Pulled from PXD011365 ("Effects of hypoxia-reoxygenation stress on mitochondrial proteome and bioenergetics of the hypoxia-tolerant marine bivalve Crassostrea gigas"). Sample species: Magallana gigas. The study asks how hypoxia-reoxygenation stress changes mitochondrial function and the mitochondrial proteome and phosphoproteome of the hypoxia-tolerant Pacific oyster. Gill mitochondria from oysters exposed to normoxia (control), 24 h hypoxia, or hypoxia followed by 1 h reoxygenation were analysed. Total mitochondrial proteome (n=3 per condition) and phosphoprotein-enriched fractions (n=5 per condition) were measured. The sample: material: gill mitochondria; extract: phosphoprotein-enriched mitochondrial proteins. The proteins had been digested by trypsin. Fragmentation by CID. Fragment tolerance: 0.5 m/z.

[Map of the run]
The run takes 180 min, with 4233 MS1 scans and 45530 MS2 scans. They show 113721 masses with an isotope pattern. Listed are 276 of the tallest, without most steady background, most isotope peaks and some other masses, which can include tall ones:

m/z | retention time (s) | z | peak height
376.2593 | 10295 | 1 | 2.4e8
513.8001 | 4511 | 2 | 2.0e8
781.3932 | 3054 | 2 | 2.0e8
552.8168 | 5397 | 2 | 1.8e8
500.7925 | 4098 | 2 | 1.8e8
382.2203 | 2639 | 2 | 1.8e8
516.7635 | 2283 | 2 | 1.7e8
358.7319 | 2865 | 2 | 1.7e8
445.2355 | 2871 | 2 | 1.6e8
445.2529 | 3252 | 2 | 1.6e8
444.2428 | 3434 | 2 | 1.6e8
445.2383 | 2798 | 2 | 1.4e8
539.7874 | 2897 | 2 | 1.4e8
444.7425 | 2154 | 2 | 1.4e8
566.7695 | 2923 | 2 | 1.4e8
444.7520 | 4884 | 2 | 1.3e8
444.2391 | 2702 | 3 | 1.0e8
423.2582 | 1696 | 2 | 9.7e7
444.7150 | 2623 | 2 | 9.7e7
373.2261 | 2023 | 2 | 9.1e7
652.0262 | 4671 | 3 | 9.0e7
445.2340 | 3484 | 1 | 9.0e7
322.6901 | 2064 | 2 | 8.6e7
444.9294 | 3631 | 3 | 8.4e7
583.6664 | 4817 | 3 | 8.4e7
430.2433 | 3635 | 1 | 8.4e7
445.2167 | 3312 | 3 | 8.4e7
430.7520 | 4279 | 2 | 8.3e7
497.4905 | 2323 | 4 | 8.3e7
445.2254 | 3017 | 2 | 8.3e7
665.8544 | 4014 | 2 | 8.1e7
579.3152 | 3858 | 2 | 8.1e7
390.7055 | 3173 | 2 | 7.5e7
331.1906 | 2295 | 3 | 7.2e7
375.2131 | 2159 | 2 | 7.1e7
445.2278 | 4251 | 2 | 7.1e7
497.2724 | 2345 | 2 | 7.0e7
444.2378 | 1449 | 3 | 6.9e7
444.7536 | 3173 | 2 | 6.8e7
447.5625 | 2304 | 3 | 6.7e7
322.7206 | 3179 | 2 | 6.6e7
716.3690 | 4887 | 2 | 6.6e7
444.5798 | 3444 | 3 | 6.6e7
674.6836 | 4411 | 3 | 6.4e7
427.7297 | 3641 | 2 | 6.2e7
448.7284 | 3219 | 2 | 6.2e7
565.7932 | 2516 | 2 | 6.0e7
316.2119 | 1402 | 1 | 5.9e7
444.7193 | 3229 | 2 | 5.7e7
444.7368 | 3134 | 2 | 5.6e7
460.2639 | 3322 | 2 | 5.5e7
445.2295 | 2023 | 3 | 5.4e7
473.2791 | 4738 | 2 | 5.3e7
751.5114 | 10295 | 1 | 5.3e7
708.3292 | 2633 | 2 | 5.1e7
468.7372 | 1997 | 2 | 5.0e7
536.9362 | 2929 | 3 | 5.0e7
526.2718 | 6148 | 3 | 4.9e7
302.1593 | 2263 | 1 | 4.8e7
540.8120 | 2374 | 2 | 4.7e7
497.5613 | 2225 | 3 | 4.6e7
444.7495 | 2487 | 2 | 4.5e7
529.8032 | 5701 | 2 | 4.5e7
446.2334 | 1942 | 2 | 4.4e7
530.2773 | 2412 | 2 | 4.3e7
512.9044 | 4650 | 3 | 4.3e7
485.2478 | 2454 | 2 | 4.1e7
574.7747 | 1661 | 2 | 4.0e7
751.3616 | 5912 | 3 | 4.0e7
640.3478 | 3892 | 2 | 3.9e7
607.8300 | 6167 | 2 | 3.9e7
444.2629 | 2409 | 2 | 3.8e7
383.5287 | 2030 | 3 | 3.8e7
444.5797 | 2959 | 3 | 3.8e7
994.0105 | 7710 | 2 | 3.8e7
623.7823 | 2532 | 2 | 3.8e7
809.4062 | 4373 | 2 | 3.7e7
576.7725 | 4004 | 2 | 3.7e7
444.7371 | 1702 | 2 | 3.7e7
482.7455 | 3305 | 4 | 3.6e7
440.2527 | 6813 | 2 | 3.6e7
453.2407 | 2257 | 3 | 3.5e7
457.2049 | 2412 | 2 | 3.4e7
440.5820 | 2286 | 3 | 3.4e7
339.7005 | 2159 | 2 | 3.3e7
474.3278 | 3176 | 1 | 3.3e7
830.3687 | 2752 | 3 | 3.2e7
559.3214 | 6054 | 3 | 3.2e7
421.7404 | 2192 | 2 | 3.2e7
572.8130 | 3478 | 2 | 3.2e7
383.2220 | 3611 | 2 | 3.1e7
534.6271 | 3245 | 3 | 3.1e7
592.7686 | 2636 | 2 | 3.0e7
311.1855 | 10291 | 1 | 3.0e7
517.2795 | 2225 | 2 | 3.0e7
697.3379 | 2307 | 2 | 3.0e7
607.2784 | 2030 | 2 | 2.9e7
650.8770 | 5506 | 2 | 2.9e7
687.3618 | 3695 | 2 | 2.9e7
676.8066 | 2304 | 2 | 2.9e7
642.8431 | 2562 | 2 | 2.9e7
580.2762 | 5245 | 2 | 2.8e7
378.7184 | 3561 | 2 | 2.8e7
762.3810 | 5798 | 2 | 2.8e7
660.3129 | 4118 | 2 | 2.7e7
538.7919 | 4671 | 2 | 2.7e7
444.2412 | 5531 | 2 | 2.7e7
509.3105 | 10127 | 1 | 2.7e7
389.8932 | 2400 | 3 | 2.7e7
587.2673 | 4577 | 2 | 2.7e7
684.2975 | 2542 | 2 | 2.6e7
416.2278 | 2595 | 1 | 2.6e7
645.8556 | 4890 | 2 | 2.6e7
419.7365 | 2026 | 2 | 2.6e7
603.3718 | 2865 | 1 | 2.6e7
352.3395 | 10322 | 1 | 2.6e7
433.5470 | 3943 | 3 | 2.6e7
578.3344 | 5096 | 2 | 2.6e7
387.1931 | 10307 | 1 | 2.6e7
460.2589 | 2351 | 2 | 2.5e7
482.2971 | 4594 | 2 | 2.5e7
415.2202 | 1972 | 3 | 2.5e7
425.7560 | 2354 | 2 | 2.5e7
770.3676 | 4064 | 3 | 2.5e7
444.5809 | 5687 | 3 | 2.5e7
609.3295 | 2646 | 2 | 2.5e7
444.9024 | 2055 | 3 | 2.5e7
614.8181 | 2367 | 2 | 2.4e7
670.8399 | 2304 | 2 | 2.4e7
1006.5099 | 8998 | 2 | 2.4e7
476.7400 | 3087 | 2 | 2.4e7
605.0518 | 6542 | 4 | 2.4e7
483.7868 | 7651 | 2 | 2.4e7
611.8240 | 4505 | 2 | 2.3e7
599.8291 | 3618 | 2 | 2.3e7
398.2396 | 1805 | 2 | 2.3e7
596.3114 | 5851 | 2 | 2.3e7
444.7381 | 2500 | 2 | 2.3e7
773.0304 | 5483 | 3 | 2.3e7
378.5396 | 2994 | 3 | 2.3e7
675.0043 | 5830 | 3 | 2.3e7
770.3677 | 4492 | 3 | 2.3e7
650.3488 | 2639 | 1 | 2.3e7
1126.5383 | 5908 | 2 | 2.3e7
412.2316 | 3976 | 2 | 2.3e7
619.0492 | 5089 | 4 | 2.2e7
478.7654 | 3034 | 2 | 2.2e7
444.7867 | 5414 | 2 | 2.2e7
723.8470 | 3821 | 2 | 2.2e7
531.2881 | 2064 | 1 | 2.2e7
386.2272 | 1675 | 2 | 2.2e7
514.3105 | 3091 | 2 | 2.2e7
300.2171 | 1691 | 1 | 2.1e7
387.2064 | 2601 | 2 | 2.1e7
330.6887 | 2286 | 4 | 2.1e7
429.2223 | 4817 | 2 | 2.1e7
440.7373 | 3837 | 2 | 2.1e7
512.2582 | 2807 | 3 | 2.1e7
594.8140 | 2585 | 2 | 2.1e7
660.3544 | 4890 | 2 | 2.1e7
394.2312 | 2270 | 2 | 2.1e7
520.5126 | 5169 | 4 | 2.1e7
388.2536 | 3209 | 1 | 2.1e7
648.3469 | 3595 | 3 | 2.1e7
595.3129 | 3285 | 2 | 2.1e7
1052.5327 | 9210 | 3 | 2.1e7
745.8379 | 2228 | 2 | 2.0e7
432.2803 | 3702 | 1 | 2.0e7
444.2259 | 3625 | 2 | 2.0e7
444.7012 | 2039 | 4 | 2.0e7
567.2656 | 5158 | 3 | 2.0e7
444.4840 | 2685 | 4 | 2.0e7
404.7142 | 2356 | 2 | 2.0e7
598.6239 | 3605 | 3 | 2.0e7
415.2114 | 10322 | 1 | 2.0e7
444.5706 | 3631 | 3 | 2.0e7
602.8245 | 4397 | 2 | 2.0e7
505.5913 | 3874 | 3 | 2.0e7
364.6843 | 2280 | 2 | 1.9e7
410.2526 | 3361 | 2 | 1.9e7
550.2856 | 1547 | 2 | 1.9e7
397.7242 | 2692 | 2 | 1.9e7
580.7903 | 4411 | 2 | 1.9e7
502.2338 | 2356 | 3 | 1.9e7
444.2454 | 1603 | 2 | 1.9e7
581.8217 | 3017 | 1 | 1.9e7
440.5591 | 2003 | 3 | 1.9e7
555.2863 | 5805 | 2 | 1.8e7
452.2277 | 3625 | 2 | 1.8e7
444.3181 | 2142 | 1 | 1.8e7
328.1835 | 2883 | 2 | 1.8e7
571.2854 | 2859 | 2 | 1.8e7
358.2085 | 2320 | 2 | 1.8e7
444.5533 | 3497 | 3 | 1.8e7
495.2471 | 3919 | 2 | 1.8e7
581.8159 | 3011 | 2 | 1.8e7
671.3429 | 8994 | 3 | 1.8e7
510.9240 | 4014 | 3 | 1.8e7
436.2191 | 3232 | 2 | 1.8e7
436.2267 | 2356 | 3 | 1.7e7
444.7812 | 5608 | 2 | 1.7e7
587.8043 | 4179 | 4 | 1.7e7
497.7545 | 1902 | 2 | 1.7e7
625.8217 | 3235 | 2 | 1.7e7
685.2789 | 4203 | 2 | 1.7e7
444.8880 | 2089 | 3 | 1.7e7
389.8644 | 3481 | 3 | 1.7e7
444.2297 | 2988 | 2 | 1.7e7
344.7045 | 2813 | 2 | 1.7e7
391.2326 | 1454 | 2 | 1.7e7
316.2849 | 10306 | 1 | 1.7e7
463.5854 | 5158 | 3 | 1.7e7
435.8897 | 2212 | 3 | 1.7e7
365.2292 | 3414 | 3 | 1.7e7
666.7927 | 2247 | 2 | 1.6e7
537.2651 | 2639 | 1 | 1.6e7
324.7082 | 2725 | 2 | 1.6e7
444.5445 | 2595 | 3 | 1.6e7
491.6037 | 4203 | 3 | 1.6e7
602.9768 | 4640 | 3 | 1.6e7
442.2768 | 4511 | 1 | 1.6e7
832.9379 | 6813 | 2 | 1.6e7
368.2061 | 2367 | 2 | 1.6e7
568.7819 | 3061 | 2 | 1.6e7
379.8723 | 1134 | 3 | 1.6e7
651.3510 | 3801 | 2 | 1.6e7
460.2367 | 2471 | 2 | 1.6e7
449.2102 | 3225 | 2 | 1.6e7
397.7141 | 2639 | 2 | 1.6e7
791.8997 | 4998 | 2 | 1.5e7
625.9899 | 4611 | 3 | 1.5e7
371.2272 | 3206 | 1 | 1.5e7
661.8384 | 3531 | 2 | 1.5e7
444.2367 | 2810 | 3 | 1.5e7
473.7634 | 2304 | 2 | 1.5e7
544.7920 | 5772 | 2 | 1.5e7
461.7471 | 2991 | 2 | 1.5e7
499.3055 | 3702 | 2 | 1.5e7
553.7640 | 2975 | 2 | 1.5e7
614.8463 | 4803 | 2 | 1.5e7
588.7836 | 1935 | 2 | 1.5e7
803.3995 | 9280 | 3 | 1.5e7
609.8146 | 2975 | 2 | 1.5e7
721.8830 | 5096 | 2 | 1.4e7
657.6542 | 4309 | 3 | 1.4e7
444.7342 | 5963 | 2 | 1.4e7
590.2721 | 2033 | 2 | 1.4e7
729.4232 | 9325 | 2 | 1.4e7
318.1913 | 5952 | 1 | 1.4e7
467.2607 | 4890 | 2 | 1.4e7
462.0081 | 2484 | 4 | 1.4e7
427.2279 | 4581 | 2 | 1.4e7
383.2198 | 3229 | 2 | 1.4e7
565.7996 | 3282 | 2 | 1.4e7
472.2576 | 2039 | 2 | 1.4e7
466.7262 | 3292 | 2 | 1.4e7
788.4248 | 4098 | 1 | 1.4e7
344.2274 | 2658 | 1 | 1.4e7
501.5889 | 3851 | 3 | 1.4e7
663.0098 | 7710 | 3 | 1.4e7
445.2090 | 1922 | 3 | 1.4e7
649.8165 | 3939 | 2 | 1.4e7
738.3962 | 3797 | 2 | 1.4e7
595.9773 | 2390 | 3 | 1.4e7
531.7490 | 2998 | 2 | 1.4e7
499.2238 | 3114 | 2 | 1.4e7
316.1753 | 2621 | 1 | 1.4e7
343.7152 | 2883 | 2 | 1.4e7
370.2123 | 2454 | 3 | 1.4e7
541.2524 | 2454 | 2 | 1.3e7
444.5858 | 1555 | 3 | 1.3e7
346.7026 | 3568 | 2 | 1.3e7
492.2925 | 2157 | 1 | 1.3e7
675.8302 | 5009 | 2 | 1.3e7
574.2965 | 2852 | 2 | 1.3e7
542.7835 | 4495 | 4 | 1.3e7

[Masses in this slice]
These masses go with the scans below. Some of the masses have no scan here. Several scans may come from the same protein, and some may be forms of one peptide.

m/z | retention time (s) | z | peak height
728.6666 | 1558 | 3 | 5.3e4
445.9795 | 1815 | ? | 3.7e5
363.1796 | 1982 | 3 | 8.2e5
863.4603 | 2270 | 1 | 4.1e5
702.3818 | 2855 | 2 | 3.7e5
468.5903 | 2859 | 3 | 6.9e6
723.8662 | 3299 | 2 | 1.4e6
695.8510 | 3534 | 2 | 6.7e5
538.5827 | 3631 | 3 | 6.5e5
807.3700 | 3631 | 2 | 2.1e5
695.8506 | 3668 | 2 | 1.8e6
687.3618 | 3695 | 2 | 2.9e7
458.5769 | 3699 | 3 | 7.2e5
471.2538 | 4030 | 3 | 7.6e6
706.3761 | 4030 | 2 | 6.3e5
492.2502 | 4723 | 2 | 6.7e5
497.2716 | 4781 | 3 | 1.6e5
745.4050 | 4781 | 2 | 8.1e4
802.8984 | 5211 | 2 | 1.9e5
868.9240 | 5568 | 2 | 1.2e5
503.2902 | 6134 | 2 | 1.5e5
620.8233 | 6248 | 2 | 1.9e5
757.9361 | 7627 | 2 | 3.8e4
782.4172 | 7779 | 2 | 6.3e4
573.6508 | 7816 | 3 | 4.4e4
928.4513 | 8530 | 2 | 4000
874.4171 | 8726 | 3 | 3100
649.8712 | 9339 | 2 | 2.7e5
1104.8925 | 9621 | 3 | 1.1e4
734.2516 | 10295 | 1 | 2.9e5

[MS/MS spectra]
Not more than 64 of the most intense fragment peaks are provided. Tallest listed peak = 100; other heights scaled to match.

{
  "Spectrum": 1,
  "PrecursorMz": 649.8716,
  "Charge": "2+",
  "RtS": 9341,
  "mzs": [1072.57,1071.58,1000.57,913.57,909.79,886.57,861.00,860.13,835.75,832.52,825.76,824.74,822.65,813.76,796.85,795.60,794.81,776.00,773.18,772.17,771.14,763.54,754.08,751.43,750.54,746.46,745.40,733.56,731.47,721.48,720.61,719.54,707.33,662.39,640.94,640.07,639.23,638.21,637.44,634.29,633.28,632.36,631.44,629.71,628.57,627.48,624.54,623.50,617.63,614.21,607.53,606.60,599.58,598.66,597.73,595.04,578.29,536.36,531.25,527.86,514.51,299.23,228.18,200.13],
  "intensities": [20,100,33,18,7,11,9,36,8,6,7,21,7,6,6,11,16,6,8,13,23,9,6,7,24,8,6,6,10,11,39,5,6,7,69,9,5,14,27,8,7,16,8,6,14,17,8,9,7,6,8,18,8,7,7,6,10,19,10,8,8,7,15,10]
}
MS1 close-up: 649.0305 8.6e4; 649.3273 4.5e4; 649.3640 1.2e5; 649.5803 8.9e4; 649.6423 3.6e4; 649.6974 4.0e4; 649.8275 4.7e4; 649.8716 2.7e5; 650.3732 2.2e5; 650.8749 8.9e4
Peptide: NIASYITYLLK
Confidence: confident, 99%
Peak identities: 200.13 (a2), 228.18 (b2), 299.23 (b3), 531.25 (b5-H2O), 536.36 (y4), 637.44 (y5), 640.94 (parent-H2O²⁺), 662.39 (b6), 733.56 (y6-NH3), 745.40 (b7-H2O), 746.46 (b7-NH3), 750.54 (y6), 751.43 (y6+i), 763.54 (b7), 913.57 (y7), 1000.57 (y8), 1071.58 (y9), 1072.57 (y9+i)

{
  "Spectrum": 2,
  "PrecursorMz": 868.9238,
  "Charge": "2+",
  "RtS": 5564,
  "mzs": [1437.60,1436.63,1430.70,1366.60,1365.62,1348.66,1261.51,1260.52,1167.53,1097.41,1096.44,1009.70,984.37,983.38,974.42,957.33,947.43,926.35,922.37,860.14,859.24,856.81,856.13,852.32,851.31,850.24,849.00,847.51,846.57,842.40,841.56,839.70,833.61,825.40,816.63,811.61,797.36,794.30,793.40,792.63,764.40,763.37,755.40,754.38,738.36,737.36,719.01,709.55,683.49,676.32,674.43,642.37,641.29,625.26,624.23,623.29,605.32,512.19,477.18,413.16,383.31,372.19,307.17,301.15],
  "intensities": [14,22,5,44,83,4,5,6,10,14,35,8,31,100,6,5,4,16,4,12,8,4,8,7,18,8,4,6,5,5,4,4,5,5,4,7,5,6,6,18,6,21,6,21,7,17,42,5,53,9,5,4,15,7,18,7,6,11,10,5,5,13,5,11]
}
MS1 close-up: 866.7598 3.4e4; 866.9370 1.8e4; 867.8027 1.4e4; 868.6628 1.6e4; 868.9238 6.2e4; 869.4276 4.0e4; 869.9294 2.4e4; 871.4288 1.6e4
Peptide: (+57.02)-GWAPTAIGYSAQGLC(+57.02)K
Confidence: tentative, 60%
Peak identities: 301.15 (b2), 307.17 (y2), 372.19 (b3), 477.18 (y4), 605.32 (y5), 623.29 (b6-H2O), 624.23 (b6-NH3), 625.26 (b6-NH3+i), 641.29 (b6), 642.37 (b6+i), 676.32 (y6), 683.49 (y13²⁺), 719.01 (y14²⁺), 737.36 (b7-NH3), 738.36 (b7-NH3+i), 754.38 (b7), 755.40 (b7+i), 763.37 (y7), 764.40 (y7+i), 794.30 (b8-NH3), 860.14 (parent-H2O²⁺), 926.35 (y8), 974.42 (b9), 983.38 (y9), 984.37 (y9+i), 1096.44 (y10), 1097.41 (y10+i), 1167.53 (y11), 1260.52 (b12), 1261.51 (b12+i), 1348.66 (y13-NH3), 1365.62 (y13), 1366.60 (y13+i), 1430.70 (b14), 1436.63 (y14), 1437.60 (y14+i)

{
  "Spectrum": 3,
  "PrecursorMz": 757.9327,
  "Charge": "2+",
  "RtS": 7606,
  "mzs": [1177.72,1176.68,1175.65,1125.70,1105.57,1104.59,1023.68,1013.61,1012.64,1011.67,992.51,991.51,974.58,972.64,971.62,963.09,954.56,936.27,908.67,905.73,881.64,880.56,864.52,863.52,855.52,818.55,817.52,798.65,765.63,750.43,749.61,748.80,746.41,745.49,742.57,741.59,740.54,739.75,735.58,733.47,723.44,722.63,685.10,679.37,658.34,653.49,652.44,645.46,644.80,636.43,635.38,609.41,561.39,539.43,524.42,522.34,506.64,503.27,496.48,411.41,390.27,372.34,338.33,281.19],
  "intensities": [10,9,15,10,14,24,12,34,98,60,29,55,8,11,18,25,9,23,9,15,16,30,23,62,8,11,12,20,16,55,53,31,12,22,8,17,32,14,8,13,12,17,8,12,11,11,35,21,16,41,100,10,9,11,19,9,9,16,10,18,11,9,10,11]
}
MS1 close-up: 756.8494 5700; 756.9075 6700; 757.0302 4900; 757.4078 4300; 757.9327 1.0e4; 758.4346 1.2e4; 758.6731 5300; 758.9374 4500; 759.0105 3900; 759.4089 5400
Peptide: ILLALQLDPAEYR
Confidence: confident, 99%
Peak identities: 338.33 (y2), 411.41 (b4), 496.48 (y8²⁺ or a5), 524.42 (b5), 635.38 (y5), 636.43 (y5+i), 652.44 (b6), 653.49 (b6+i), 748.80 (parent-H2O²⁺), 750.43 (y6), 765.63 (b7), 863.52 (y7), 864.52 (y7+i), 880.56 (b8), 881.64 (b8+i), 991.51 (y8), 992.51 (y8+i), 1104.59 (y9), 1105.57 (y9+i), 1175.65 (y10), 1176.68 (y10+i), 1177.72 (b11)

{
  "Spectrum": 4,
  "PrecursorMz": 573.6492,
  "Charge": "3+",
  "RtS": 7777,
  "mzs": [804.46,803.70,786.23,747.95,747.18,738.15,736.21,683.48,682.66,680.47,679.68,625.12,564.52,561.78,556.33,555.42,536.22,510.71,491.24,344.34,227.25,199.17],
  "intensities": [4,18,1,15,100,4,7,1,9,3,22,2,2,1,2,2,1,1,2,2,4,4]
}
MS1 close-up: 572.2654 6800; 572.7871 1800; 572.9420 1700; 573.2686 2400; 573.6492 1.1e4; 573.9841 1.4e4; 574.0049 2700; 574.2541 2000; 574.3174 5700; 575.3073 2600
Peptide: ILEDVESAMKPFIVK
Confidence: confident, 99%
Peak identities: 199.17 (a2), 227.25 (b2), 625.12 (y11²⁺), 682.66 (y12²⁺), 747.18 (y13²⁺), 803.70 (y14²⁺)

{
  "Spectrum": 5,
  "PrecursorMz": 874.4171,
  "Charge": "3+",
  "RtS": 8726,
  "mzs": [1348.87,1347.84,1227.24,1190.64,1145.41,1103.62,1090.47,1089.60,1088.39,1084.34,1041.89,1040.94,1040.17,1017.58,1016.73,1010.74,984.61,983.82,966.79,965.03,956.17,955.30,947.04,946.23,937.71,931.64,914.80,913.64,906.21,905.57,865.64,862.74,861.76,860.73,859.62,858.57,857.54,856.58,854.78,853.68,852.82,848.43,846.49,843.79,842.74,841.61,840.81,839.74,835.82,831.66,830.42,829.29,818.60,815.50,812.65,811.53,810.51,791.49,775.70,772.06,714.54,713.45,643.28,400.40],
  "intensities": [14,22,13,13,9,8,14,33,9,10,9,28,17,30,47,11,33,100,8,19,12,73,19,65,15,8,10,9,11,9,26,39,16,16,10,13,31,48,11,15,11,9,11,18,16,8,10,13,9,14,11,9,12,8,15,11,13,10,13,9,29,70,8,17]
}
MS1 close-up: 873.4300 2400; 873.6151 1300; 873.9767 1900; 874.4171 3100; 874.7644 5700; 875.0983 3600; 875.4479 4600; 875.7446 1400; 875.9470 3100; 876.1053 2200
Peptide: no reliable match

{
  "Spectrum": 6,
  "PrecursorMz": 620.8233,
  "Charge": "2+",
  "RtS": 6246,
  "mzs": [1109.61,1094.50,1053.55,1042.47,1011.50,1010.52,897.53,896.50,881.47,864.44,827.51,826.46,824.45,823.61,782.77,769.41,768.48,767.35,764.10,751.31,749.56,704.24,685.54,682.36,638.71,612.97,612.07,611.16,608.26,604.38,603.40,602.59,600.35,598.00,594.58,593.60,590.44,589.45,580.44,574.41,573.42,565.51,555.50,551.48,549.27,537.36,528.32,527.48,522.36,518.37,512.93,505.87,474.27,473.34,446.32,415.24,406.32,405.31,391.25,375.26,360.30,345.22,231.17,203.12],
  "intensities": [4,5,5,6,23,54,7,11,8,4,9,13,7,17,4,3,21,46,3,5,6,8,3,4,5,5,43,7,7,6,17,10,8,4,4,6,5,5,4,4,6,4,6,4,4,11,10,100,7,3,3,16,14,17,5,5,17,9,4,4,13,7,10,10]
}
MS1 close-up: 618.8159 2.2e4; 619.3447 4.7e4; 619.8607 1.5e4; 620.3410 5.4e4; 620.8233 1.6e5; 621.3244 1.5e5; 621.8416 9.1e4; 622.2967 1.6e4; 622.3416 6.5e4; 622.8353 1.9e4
Peptide: MVNEFFLNVK
Confidence: confident, 99%
Peak identities: 203.12 (a2), 231.17 (b2), 345.22 (b3), 360.30 (y3), 446.32 (a4), 473.34 (y4), 474.27 (b4), 505.87 (y8²⁺), 555.50 (y9²⁺), 603.40 (y5-NH3), 612.07 (parent-H2O²⁺), 751.31 (b6-NH3), 767.35 (y6), 864.44 (b7-NH3), 881.47 (b7), 896.50 (y7), 897.53 (y7+i), 1010.52 (y8), 1011.50 (y8+i), 1094.50 (b9), 1109.61 (y9)

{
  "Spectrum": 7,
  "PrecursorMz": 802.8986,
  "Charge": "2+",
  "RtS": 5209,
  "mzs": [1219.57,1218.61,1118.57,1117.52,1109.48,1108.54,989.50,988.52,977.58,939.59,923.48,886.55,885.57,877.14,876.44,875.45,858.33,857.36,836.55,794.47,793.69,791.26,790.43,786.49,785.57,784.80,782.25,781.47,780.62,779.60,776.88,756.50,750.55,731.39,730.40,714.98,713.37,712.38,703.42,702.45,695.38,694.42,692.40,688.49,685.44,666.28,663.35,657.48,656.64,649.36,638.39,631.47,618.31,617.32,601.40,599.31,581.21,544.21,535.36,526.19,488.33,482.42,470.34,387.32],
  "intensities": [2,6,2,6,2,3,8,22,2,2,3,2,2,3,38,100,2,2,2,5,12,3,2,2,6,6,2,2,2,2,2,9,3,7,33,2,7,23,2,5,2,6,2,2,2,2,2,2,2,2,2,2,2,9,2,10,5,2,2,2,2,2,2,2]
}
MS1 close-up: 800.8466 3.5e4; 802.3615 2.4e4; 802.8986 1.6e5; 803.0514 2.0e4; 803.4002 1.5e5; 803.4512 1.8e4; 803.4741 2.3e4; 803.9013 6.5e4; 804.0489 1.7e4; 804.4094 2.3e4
Peptide: TGVETEIPENFGGVR
Confidence: fairly confident, 90%
Peak identities: 387.32 (b4), 599.31 (b6-H2O), 617.32 (b6), 618.31 (b6+i), 649.36 (y6), 712.38 (b7-H2O), 713.37 (b7-H2O+i), 730.40 (b7), 731.39 (b7+i), 793.69 (parent-H2O²⁺), 857.36 (y8-H2O), 875.45 (y8), 876.44 (y8+i), 988.52 (y9), 989.50 (y9+i), 1117.52 (y10), 1118.57 (y10+i), 1218.61 (y11), 1219.57 (y11+i)

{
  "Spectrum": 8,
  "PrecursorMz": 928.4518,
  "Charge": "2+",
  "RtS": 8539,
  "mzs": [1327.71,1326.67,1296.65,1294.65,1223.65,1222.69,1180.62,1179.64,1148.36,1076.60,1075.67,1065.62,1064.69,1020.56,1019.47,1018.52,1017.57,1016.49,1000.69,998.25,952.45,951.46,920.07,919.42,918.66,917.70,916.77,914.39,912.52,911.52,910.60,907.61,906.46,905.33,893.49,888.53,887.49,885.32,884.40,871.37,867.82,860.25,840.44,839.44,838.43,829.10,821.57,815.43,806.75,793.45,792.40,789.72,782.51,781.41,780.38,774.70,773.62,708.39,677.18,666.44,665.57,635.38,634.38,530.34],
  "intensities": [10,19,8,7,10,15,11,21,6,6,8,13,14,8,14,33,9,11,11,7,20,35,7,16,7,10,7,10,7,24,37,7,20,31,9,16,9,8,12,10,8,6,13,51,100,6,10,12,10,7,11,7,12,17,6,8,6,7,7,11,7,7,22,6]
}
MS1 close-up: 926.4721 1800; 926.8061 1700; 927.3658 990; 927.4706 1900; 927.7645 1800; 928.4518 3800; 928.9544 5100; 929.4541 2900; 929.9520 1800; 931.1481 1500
Peptide: ITDEAFDILGFTQEEK
Confidence: confident, 99%
Peak identities: 530.34 (b5), 634.38 (y5), 635.38 (y5+i), 781.41 (y6), 792.40 (b7), 793.45 (b7+i), 821.57 (y14²⁺), 838.43 (y7), 839.44 (y7+i), 887.49 (b8-H2O), 905.33 (b8), 906.46 (b8+i), 919.42 (parent-H2O²⁺), 951.46 (y8), 952.45 (y8+i), 1018.52 (b9), 1019.47 (b9+i), 1064.69 (y9), 1075.67 (b10), 1076.60 (b10+i), 1179.64 (y10), 1180.62 (y10+i), 1222.69 (b11), 1223.65 (b11+i), 1326.67 (y11), 1327.71 (y11+i)

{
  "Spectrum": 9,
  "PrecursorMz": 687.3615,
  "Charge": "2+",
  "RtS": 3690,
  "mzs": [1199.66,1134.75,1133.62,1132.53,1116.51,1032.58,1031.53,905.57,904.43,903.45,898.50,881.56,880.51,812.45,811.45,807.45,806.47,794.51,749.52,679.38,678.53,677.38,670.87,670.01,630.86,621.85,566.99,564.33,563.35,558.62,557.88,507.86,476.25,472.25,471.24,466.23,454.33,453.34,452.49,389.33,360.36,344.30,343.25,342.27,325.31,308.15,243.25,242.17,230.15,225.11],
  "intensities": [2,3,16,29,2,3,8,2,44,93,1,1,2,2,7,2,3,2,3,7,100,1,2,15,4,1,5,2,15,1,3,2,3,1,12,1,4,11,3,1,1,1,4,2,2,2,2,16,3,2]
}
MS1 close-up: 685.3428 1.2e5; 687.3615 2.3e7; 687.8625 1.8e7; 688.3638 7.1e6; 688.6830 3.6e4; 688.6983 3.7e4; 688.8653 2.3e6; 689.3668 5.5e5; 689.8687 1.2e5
Peptide: IQTQPGWSSTLR
Confidence: confident, 99%
Peak identities: 225.11 (b2-NH3), 242.17 (b2), 325.31 (b3-H2O), 343.25 (b3), 452.49 (y8²⁺), 453.34 (b4-H2O), 471.24 (b4), 472.25 (b4+i), 476.25 (y4), 557.88 (y10-H2O²⁺), 563.35 (y5), 564.33 (y5+i), 566.99 (y10²⁺), 630.86 (y11²⁺), 678.53 (parent-H2O²⁺), 749.52 (y6), 806.47 (y7), 807.45 (y7+i), 811.45 (b7), 812.45 (b7+i), 880.51 (b8-H2O), 898.50 (b8), 903.45 (y8), 904.43 (y8+i), 1031.53 (y9), 1032.58 (y9+i), 1132.53 (y10), 1133.62 (y10+i), 1199.66 (b11)

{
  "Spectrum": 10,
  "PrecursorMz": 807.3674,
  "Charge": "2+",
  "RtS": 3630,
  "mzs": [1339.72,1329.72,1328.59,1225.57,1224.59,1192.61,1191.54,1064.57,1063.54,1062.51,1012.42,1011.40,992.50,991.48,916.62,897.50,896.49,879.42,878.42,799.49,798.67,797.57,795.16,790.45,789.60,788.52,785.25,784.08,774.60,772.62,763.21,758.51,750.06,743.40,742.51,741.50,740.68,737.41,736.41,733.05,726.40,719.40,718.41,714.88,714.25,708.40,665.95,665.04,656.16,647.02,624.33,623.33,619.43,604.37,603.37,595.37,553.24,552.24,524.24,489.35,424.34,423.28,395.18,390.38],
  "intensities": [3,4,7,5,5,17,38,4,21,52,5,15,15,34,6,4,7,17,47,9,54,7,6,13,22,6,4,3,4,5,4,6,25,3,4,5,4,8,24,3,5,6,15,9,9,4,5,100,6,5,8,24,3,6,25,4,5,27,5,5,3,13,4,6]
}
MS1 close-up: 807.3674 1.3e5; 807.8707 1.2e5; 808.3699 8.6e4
Peptide: DAVHEALC(+57.02)DNVNTR
Confidence: confident, 99%
Peak identities: 390.38 (y3), 395.18 (a4), 423.28 (b4), 424.34 (b4+i), 489.35 (y4), 524.24 (a5), 552.24 (b5), 553.24 (b5+i), 595.37 (a6), 603.37 (y5), 604.37 (y5+i), 623.33 (b6), 624.33 (b6+i), 665.04 (y11²⁺), 708.40 (a7), 714.25 (y12²⁺), 718.41 (y6), 719.40 (y6+i), 736.41 (b7), 737.41 (b7+i), 750.06 (y13²⁺), 798.67 (parent-H2O²⁺), 878.42 (y7), 879.42 (y7+i), 896.49 (b8), 897.50 (b8+i), 991.48 (y8), 992.50 (y8+i), 1011.40 (b9), 1012.42 (b9+i), 1062.51 (y9), 1063.54 (y9+i), 1191.54 (y10), 1192.61 (y10+i), 1224.59 (b11), 1225.57 (b11+i), 1328.59 (y11), 1329.72 (y11+i)

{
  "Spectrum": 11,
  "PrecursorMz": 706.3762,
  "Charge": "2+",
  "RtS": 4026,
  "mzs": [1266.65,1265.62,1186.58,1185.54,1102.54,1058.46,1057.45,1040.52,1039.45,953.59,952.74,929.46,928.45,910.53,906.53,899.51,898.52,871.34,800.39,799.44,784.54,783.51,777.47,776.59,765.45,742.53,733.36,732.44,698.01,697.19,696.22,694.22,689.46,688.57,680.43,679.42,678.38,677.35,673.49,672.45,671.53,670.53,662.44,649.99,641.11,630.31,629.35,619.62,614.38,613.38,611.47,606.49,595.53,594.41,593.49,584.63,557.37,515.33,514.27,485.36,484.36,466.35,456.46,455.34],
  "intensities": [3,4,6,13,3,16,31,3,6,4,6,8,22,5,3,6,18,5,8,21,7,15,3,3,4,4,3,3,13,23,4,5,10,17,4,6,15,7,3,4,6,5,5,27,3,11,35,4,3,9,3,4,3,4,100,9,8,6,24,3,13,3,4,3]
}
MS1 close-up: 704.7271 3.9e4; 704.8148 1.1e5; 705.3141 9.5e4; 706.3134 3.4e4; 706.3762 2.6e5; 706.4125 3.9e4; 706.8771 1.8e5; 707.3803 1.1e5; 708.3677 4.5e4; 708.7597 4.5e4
Peptide: ILKEEGIN(+0.98)GFYK
Confidence: confident, 98%
Peak identities: 466.35 (b4-H2O), 484.36 (b4), 485.36 (b4+i), 514.27 (y4), 515.33 (y4+i), 593.49 (y10²⁺), 613.38 (b5), 614.38 (b5+i), 629.35 (y5), 630.31 (y5+i), 649.99 (y11²⁺), 670.53 (b6), 697.19 (parent-H2O²⁺), 742.53 (y6), 765.45 (b7-H2O), 783.51 (b7), 784.54 (b7+i), 799.44 (y7), 800.39 (y7+i), 898.52 (b8), 899.51 (b8+i), 910.53 (y8-H2O), 928.45 (y8), 929.46 (y8+i), 1039.45 (y9-H2O), 1057.45 (y9), 1058.46 (y9+i), 1102.54 (b10), 1185.54 (y10), 1186.58 (y10+i), 1265.62 (b11), 1266.65 (b11+i)

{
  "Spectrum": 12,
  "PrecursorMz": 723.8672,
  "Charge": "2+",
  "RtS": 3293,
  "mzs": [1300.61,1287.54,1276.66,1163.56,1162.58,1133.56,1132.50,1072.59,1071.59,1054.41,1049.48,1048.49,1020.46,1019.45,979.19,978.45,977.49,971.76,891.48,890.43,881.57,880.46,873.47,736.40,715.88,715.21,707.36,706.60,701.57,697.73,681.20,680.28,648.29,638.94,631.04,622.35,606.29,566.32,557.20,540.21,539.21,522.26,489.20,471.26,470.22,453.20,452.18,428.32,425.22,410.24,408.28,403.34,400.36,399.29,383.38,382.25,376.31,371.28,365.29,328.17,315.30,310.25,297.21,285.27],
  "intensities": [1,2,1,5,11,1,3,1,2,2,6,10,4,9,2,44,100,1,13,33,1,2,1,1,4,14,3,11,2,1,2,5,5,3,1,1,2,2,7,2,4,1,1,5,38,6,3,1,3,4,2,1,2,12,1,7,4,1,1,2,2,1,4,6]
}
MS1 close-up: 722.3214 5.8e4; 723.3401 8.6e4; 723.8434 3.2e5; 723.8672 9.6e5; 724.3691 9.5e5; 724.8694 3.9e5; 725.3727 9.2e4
Peptide: (+57.02)-LNNAPGSNFVSAAK
Confidence: fairly confident, 85%
Peak identities: 285.27 (b2), 376.31 (y4), 382.25 (b3-NH3), 383.38 (b3-NH3+i), 399.29 (b3), 400.36 (b3+i), 452.18 (b4-H2O), 453.20 (b4-NH3), 470.22 (b4), 471.26 (b4+i), 539.21 (a5), 606.29 (b6-H2O), 622.35 (y6), 638.94 (y13²⁺), 715.21 (parent-H2O²⁺), 880.46 (y9), 881.57 (y9+i), 977.49 (y10), 978.45 (y10+i), 1048.49 (y11), 1049.48 (y11+i), 1071.59 (b10), 1072.59 (b10+i), 1162.58 (y12), 1163.56 (y12+i), 1300.61 (b13)

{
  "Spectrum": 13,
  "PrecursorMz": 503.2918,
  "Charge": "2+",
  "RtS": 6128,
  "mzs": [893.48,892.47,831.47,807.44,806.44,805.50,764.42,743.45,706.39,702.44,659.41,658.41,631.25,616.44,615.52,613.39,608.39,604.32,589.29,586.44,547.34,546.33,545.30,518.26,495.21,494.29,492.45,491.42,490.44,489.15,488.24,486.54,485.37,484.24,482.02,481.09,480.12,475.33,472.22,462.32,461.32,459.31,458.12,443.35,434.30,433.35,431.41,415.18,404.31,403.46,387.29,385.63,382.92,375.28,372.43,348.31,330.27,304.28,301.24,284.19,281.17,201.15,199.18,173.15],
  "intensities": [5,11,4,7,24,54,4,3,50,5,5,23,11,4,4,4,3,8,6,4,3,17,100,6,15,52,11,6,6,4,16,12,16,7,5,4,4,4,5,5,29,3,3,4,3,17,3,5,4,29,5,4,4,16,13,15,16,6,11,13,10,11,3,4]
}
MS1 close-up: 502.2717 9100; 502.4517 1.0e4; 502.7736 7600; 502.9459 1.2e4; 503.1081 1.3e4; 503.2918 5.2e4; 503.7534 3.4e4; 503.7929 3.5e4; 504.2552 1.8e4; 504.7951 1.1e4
Peptide: ISFLGLAER
Confidence: confident, 99%
Peak identities: 173.15 (a2), 201.15 (b2), 304.28 (y2), 348.31 (b3), 375.28 (y3), 403.46 (y7²⁺), 433.35 (a4), 443.35 (b4-H2O), 461.32 (b4), 462.32 (b4+i), 488.24 (y4), 489.15 (y4+i), 494.29 (parent-H2O²⁺), 518.26 (b5), 545.30 (y5), 546.33 (y5+i), 613.39 (b6-H2O), 658.41 (y6), 659.41 (y6+i), 702.44 (b7), 805.50 (y7), 806.44 (y7+i), 831.47 (b8), 892.47 (y8), 893.48 (y8+i)

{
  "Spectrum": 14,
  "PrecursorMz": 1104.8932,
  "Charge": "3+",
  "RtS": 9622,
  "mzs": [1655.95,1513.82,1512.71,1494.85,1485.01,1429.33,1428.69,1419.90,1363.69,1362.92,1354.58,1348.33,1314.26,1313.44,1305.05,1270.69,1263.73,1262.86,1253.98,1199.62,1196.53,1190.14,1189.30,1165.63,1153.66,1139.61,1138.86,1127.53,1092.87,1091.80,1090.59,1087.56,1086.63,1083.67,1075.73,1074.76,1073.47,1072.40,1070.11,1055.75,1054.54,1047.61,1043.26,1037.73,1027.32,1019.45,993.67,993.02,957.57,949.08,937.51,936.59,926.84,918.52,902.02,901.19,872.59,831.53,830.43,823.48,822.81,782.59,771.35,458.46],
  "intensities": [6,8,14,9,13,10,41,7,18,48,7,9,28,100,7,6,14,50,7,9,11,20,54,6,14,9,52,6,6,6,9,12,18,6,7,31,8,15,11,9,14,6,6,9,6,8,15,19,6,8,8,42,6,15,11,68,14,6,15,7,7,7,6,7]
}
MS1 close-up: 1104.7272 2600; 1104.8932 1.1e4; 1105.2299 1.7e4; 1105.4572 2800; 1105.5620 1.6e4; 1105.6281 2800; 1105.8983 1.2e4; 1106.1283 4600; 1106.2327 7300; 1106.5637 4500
Peptide: SEQLMVTFTAGYIAGVFC(+57.02)AIVSHPADTIVSK
Confidence: confident, 99%
Peak identities: 771.35 (b7-H2O), 822.81 (y15²⁺), 830.43 (y8), 831.53 (y8+i), 872.59 (y16²⁺), 901.19 (y17²⁺), 918.52 (b8-H2O), 936.59 (y18²⁺), 993.02 (y19²⁺), 1019.45 (b9-H2O), 1054.54 (y10), 1074.76 (y20²⁺), 1090.59 (b10-H2O), 1138.86 (y22²⁺), 1153.66 (y11), 1165.63 (b11), 1189.30 (y23²⁺), 1262.86 (y24²⁺), 1313.44 (y25²⁺), 1362.92 (y26²⁺), 1428.69 (y27²⁺), 1485.01 (y28²⁺), 1512.71 (b14), 1513.82 (b14+i)

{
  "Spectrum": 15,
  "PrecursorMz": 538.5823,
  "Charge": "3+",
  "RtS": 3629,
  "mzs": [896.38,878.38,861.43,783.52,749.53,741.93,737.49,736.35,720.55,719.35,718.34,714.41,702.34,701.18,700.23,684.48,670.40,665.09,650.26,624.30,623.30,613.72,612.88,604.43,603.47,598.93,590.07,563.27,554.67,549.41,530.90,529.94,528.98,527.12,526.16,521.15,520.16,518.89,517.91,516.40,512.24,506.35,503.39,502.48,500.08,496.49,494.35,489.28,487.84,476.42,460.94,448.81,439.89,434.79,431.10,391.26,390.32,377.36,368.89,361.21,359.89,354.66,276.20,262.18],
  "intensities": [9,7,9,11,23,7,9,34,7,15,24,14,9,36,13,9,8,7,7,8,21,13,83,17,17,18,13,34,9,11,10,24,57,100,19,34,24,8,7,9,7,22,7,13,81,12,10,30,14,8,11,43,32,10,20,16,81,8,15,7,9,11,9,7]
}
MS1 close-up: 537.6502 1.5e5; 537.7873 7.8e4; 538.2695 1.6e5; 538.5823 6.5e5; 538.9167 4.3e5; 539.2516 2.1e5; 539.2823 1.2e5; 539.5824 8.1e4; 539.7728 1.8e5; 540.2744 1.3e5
Same neutral mass as scan 10, in a different charge state and at about the same time. The peaks in common include that scan's b7, b8, y3, y4, y5, y6, y11²⁺ and y12²⁺.
Peptide: DAVHEALC(+57.02)DNVNTR
Confidence: confident, 99%
Peak identities: 276.20 (y2), 359.89 (y6²⁺ or b7-H2O²⁺), 368.89 (b7²⁺), 390.32 (y3), 391.26 (y3+i), 439.89 (y7²⁺), 448.81 (b8²⁺), 489.28 (y4), 496.49 (y8²⁺), 506.35 (b9²⁺), 563.27 (b10²⁺), 603.47 (y5), 612.88 (b11²⁺), 623.30 (b6), 624.30 (b6+i), 665.09 (y11²⁺), 714.41 (y12²⁺), 718.34 (y6), 736.35 (b7), 737.49 (b7+i), 896.38 (b8)

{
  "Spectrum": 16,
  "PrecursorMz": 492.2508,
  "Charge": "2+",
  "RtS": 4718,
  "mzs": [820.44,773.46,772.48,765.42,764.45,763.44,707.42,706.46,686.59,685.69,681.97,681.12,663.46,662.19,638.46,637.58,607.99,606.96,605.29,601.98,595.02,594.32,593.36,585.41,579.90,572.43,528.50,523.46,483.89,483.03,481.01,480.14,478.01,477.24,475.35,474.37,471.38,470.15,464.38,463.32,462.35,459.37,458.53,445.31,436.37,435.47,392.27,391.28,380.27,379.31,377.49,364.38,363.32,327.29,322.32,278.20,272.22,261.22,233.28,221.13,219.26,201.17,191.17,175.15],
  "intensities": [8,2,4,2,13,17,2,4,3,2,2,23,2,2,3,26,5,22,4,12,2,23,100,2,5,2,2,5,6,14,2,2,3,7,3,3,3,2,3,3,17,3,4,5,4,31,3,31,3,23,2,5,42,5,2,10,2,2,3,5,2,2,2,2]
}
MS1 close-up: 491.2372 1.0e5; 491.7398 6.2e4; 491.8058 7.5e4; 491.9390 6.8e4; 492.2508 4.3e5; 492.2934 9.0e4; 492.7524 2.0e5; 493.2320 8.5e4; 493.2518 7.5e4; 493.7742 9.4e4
Peptide: YGGIVN(+0.98)GFR
Confidence: fairly confident, 95%
Peak identities: 175.15 (y1), 221.13 (b2), 278.20 (b3), 322.32 (y2), 379.31 (y3), 380.27 (y3+i), 391.28 (b4), 392.27 (b4+i), 462.35 (a5), 477.24 (y4-NH3), 593.36 (y5), 594.32 (y5+i), 605.29 (b6), 706.46 (y6), 707.42 (y6+i), 763.44 (y7), 820.44 (y8)

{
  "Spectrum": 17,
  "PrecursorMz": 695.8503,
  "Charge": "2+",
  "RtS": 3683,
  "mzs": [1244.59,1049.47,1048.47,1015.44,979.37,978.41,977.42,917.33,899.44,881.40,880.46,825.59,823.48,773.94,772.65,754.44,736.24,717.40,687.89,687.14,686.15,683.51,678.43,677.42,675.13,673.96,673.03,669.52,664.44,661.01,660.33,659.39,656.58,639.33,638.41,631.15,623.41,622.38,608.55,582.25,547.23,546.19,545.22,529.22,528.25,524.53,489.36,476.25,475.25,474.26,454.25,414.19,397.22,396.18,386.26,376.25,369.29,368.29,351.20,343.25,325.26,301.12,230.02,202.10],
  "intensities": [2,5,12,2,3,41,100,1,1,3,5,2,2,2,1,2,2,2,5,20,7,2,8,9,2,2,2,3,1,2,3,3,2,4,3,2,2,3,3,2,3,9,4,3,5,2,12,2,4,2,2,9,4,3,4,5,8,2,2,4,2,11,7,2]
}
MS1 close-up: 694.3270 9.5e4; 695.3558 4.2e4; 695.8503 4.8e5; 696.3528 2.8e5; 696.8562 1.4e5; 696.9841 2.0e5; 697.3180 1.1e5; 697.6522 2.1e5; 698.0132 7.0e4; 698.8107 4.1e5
Relative to scan 12, the neutral mass is about 56.03 Da lighter. The peaks in common include scan 12's y4, y6, y9, y10, y11 and y13²⁺. Moved by the same mass: that scan's b3 to 343.25, b4 to 414.19, b10 to 1015.44, b13 to 1244.59.
Peptide: LNN(+0.98)APGSNFVSAAK
Confidence: tentative, 55%
Close rivals: LN(+0.98)NAPGSNFVSAAK [tentative, 45%]
These differ only in where the modification sits.
Peak identities, assuming the first: 325.26 (b3-H2O), 343.25 (b3), 376.25 (y4), 386.26 (a4), 396.18 (b4-H2O), 397.22 (b4-NH3), 414.19 (b4), 475.25 (y5), 476.25 (y5+i), 489.36 (y10²⁺), 622.38 (y6), 638.41 (b7-NH3), 639.33 (y13²⁺), 687.14 (parent-H2O²⁺), 880.46 (y9), 881.40 (y9+i), 977.42 (y10), 978.41 (y10+i), 1015.44 (b10), 1048.47 (y11), 1049.47 (y11+i), 1244.59 (b13)

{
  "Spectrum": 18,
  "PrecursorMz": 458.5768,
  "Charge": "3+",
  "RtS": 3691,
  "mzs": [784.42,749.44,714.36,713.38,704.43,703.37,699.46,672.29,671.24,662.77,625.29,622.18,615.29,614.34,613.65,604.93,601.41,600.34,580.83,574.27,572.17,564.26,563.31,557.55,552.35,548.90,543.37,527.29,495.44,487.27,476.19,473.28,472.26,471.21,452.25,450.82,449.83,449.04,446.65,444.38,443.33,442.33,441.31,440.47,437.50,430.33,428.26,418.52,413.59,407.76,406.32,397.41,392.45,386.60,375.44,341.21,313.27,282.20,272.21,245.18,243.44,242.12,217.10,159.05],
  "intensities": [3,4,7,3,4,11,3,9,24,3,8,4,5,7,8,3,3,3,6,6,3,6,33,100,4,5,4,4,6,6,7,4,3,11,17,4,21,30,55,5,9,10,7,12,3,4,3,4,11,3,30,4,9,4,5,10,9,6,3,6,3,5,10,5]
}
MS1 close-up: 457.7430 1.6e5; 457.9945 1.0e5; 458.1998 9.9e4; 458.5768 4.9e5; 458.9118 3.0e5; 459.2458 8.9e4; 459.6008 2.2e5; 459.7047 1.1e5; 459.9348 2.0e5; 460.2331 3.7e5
The same neutral mass as scan 9, in a different charge state and at about the same time. Shared peaks include scan 9's b2, b4, y4, y5, y6 and y8²⁺.
Peptide: IQTQPGWSSTLR
Confidence: fairly confident, 90%
Peak identities: 159.05 (W immonium), 242.12 (b2), 313.27 (b6²⁺), 406.32 (b7²⁺), 452.25 (y8²⁺), 471.21 (b4), 472.26 (b4+i), 476.19 (y4), 563.31 (y5), 564.26 (y5+i), 625.29 (b6), 749.44 (y6)

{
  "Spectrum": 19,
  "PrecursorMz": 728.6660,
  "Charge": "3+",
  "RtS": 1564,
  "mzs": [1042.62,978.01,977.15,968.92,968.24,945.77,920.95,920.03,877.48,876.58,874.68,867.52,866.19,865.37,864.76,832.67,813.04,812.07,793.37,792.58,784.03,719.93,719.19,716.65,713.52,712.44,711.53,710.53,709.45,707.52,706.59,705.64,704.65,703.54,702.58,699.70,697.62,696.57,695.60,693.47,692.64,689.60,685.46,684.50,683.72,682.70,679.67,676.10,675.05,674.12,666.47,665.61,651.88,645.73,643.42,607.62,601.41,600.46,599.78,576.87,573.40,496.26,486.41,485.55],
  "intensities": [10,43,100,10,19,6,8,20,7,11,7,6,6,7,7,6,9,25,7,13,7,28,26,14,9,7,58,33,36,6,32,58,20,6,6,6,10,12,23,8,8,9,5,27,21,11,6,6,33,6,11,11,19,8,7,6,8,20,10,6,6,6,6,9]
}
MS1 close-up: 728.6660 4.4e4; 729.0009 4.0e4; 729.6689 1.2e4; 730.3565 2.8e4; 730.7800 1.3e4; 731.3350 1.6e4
Peptide: unknown

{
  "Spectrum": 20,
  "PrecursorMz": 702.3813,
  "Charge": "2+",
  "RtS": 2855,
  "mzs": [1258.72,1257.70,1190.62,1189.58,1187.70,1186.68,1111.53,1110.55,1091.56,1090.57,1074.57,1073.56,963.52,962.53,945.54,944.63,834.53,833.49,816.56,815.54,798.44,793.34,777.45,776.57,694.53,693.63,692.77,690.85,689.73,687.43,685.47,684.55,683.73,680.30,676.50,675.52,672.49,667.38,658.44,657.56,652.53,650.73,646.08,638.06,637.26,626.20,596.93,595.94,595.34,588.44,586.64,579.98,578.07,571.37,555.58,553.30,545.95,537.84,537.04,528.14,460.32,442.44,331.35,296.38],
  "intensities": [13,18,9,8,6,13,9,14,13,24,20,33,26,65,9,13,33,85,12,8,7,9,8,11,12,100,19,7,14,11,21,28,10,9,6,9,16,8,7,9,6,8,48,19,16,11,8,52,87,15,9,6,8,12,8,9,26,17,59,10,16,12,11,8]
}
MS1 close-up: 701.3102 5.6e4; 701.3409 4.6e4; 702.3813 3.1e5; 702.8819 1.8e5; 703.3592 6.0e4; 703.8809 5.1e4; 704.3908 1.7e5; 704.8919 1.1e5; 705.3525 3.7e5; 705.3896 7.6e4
Peptide: LTVQEGGMKELAK
Confidence: confident, 99%
Peak identities: 296.38 (b3-H2O), 331.35 (y3), 442.44 (b4), 460.32 (y4), 537.04 (y10-H2O²⁺ or b10²⁺), 545.95 (y10²⁺), 553.30 (b5-H2O), 571.37 (b5), 588.44 (y5), 595.34 (y11²⁺), 646.08 (y12²⁺), 667.38 (b7-H2O), 693.63 (parent-H2O²⁺), 776.57 (y7), 798.44 (b8-H2O), 815.54 (y8-H2O), 816.56 (b8 or y8-NH3), 833.49 (y8), 834.53 (y8+i), 962.53 (y9), 963.52 (y9+i), 1073.56 (b10), 1074.57 (b10+i), 1090.57 (y10), 1091.56 (y10+i), 1186.68 (b11), 1187.70 (b11+i), 1189.58 (y11), 1257.70 (b12), 1258.72 (b12+i)

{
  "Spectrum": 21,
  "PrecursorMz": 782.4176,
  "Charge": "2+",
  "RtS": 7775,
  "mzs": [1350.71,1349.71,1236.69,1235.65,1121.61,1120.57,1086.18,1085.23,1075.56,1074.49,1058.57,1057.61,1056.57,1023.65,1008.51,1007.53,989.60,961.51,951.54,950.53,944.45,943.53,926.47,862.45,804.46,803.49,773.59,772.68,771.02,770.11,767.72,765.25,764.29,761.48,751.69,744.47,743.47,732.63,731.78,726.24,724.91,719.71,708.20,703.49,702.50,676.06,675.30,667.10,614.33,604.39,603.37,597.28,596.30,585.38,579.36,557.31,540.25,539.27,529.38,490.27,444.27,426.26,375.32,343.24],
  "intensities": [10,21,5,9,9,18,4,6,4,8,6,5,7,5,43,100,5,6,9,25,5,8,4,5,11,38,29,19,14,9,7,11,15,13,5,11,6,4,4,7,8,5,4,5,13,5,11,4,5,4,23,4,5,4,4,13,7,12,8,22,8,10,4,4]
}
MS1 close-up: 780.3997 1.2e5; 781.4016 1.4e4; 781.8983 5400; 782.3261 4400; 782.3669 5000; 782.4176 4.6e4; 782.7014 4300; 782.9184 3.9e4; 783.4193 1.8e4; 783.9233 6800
Peptide: TLNDLGFTVLDVEK
Confidence: confident, 99%
Peak identities: 375.32 (y3), 426.26 (b4-H2O), 444.27 (b4), 490.27 (y4), 529.38 (a5), 539.27 (b5-H2O), 557.31 (b5), 585.38 (y5-H2O), 596.30 (b6-H2O), 603.37 (y5), 604.39 (y5+i), 614.33 (b6), 675.30 (y12²⁺), 702.50 (y6), 703.49 (y6+i), 743.47 (b7-H2O), 761.48 (b7), 773.59 (parent-H2O²⁺), 803.49 (y7), 804.46 (y7+i), 862.45 (b8), 943.53 (b9-H2O), 950.53 (y8), 951.54 (y8+i), 961.51 (b9), 989.60 (y9-H2O), 1007.53 (y9), 1008.51 (y9+i), 1056.57 (b10-H2O), 1074.49 (b10), 1075.56 (b10+i), 1120.57 (y10), 1121.61 (y10+i), 1235.65 (y11), 1236.69 (y11+i), 1349.71 (y12), 1350.71 (y12+i)

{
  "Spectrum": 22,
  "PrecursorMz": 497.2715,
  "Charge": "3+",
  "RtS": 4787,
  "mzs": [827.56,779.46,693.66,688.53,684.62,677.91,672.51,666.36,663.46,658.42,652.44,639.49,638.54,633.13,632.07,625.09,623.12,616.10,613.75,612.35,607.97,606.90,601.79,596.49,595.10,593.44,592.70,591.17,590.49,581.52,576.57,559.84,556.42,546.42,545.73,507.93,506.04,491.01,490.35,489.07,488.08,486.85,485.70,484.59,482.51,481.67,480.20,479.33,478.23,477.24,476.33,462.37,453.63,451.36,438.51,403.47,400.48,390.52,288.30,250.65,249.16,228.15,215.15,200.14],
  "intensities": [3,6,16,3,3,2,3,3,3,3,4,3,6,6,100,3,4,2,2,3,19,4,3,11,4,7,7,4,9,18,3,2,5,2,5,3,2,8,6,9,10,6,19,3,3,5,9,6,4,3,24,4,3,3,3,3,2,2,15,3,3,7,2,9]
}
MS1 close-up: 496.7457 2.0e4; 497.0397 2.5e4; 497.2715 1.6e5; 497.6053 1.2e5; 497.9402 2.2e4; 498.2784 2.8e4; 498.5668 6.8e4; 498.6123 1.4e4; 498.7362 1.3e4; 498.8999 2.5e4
Peptide: NLTALADKYPDLR
Confidence: confident, 99%
Peak identities: 200.14 (a2), 228.15 (b2), 288.30 (y2), 480.20 (y8-H2O²⁺), 581.52 (y10²⁺), 632.07 (y11²⁺), 663.46 (y5), 827.56 (b8)

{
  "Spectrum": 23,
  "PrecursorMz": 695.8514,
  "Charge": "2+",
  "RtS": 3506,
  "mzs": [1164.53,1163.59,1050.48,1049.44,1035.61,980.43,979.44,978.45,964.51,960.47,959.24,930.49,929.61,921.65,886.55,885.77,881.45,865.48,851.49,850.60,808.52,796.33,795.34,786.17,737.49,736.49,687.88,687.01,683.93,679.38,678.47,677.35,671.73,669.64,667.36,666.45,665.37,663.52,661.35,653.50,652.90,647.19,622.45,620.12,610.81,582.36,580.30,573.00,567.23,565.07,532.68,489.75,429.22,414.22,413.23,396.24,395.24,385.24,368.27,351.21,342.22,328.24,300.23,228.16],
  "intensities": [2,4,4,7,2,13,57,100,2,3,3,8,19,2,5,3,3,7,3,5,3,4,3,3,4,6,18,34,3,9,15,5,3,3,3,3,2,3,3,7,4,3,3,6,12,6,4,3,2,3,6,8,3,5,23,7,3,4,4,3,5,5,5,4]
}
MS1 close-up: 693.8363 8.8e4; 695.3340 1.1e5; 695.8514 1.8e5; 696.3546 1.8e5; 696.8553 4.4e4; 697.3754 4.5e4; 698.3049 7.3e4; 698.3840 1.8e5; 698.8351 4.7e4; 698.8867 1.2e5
Peptide: LNNAPGSN(+0.98)FVSAAK
Confidence: fairly confident, 90%
Peak identities: 228.16 (b2), 342.22 (b3), 385.24 (a4), 395.24 (b4-H2O), 396.24 (b4-NH3), 413.23 (b4), 414.22 (b4+i), 567.23 (b6), 622.45 (y6), 687.01 (parent-H2O²⁺), 881.45 (y9), 978.45 (y10), 979.44 (y10+i), 1049.44 (y11), 1050.48 (y11+i), 1163.59 (y12), 1164.53 (y12+i)

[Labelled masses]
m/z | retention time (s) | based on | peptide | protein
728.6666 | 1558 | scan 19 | unknown | -
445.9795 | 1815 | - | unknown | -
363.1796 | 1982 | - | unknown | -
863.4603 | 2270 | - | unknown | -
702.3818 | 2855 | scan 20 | LTVQEGGMKELAK | Phosphate carrier protein, mitochondrial (K1QYT5)
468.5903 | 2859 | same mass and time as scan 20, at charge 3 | LTVQEGGMKELAK | Phosphate carrier protein, mitochondrial (K1QYT5)
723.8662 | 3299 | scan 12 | (+57.02)-LNNAPGSNFVSAAK | Phosphate carrier protein, mitochondrial (K1QYT5)
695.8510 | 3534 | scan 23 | LNNAPGSN(+0.98)FVSAAK | Phosphate carrier protein, mitochondrial (K1QYT5)
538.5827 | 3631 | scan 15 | DAVHEALC(+57.02)DNVNTR | Cysteine--tRNA ligase, cytoplasmic (A0A8W8MSS6)
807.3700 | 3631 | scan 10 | DAVHEALC(+57.02)DNVNTR | Cysteine--tRNA ligase, cytoplasmic (A0A8W8MSS6)
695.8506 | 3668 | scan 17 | LNN(+0.98)APGSNFVSAAK (site uncertain) | Phosphate carrier protein, mitochondrial (K1QYT5)
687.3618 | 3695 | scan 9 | IQTQPGWSSTLR | Phosphate carrier protein, mitochondrial (K1QYT5)
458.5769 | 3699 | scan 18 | IQTQPGWSSTLR | Phosphate carrier protein, mitochondrial (K1QYT5)
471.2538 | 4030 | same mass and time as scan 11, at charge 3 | ILKEEGIN(+0.98)GFYK | Phosphate carrier protein, mitochondrial (K1QYT5)
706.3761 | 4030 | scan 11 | ILKEEGIN(+0.98)GFYK | Phosphate carrier protein, mitochondrial (K1QYT5)
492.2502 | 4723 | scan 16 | YGGIVN(+0.98)GFR | Phosphate carrier protein, mitochondrial (K1QYT5)
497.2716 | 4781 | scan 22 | NLTALADKYPDLR | Ganglioside-induced differentiation-associated protein 1 (A0A8W8JW18)
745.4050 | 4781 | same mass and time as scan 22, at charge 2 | NLTALADKYPDLR | Ganglioside-induced differentiation-associated protein 1 (A0A8W8JW18)
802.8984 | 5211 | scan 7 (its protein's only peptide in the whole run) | TGVETEIPENFGGVR | Echinoderm microtubule-associated protein-like 1 (K1PWP8) (rests on one peptide)
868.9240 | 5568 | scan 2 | (+57.02)-GWAPTAIGYSAQGLC(+57.02)K (uncertain) | Phosphate carrier protein, mitochondrial (K1QYT5), if the peptide is right
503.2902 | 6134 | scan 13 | ISFLGLAER | Ganglioside-induced differentiation-associated protein 1 (A0A8W8JW18)
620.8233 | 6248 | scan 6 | MVNEFFLNVK | Cysteine--tRNA ligase, cytoplasmic (A0A8W8MSS6)
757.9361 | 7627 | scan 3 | ILLALQLDPAEYR | Myosin heavy chain, striated muscle (K1QRU8)
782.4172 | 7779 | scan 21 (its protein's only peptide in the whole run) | TLNDLGFTVLDVEK | Caspase family p20 domain-containing protein (A0A8W8L071) (rests on one peptide)
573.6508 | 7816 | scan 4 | ILEDVESAMKPFIVK | Cysteine--tRNA ligase, cytoplasmic (A0A8W8MSS6)
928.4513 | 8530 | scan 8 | ITDEAFDILGFTQEEK | Myosin heavy chain, striated muscle (K1QRU8)
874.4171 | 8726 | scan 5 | unknown | -
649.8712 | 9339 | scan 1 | NIASYITYLLK | Cysteine--tRNA ligase, cytoplasmic (A0A8W8MSS6)
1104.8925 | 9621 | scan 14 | SEQLMVTFTAGYIAGVFC(+57.02)AIVSHPADTIVSK | Phosphate carrier protein, mitochondrial (K1QYT5)
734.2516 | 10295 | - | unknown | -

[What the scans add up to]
- Scans 1, 4, 6, 10 and 15: 4 peptides of Cysteine--tRNA ligase, cytoplasmic (A0A8W8MSS6, Magallana gigas). These scans cover residues 89-103, 415-424, 457-470 and 504-514 of its 700 residues.
- Scans 3 and 8: 2 peptides of Myosin heavy chain, striated muscle (CGI_10025109, K1QRU8, Magallana gigas). These scans cover residues 407-422 and 820-832 of its 1206 residues.
- Scans 9, 11, 12, 14, 16, 17, 18, 20 and 23: 6 peptides of Phosphate carrier protein, mitochondrial (CGI_10012871, K1QYT5, Magallana gigas). These scans cover residues 241-262, 331-342, 348-359 and 401-445 of its 503 residues. Scan 2 may belong here too.
- Scans 13 and 22: 2 peptides of Ganglioside-induced differentiation-associated protein 1 (A0A8W8JW18, Magallana gigas). These scans cover residues 148-160 and 234-242 of its 311 residues.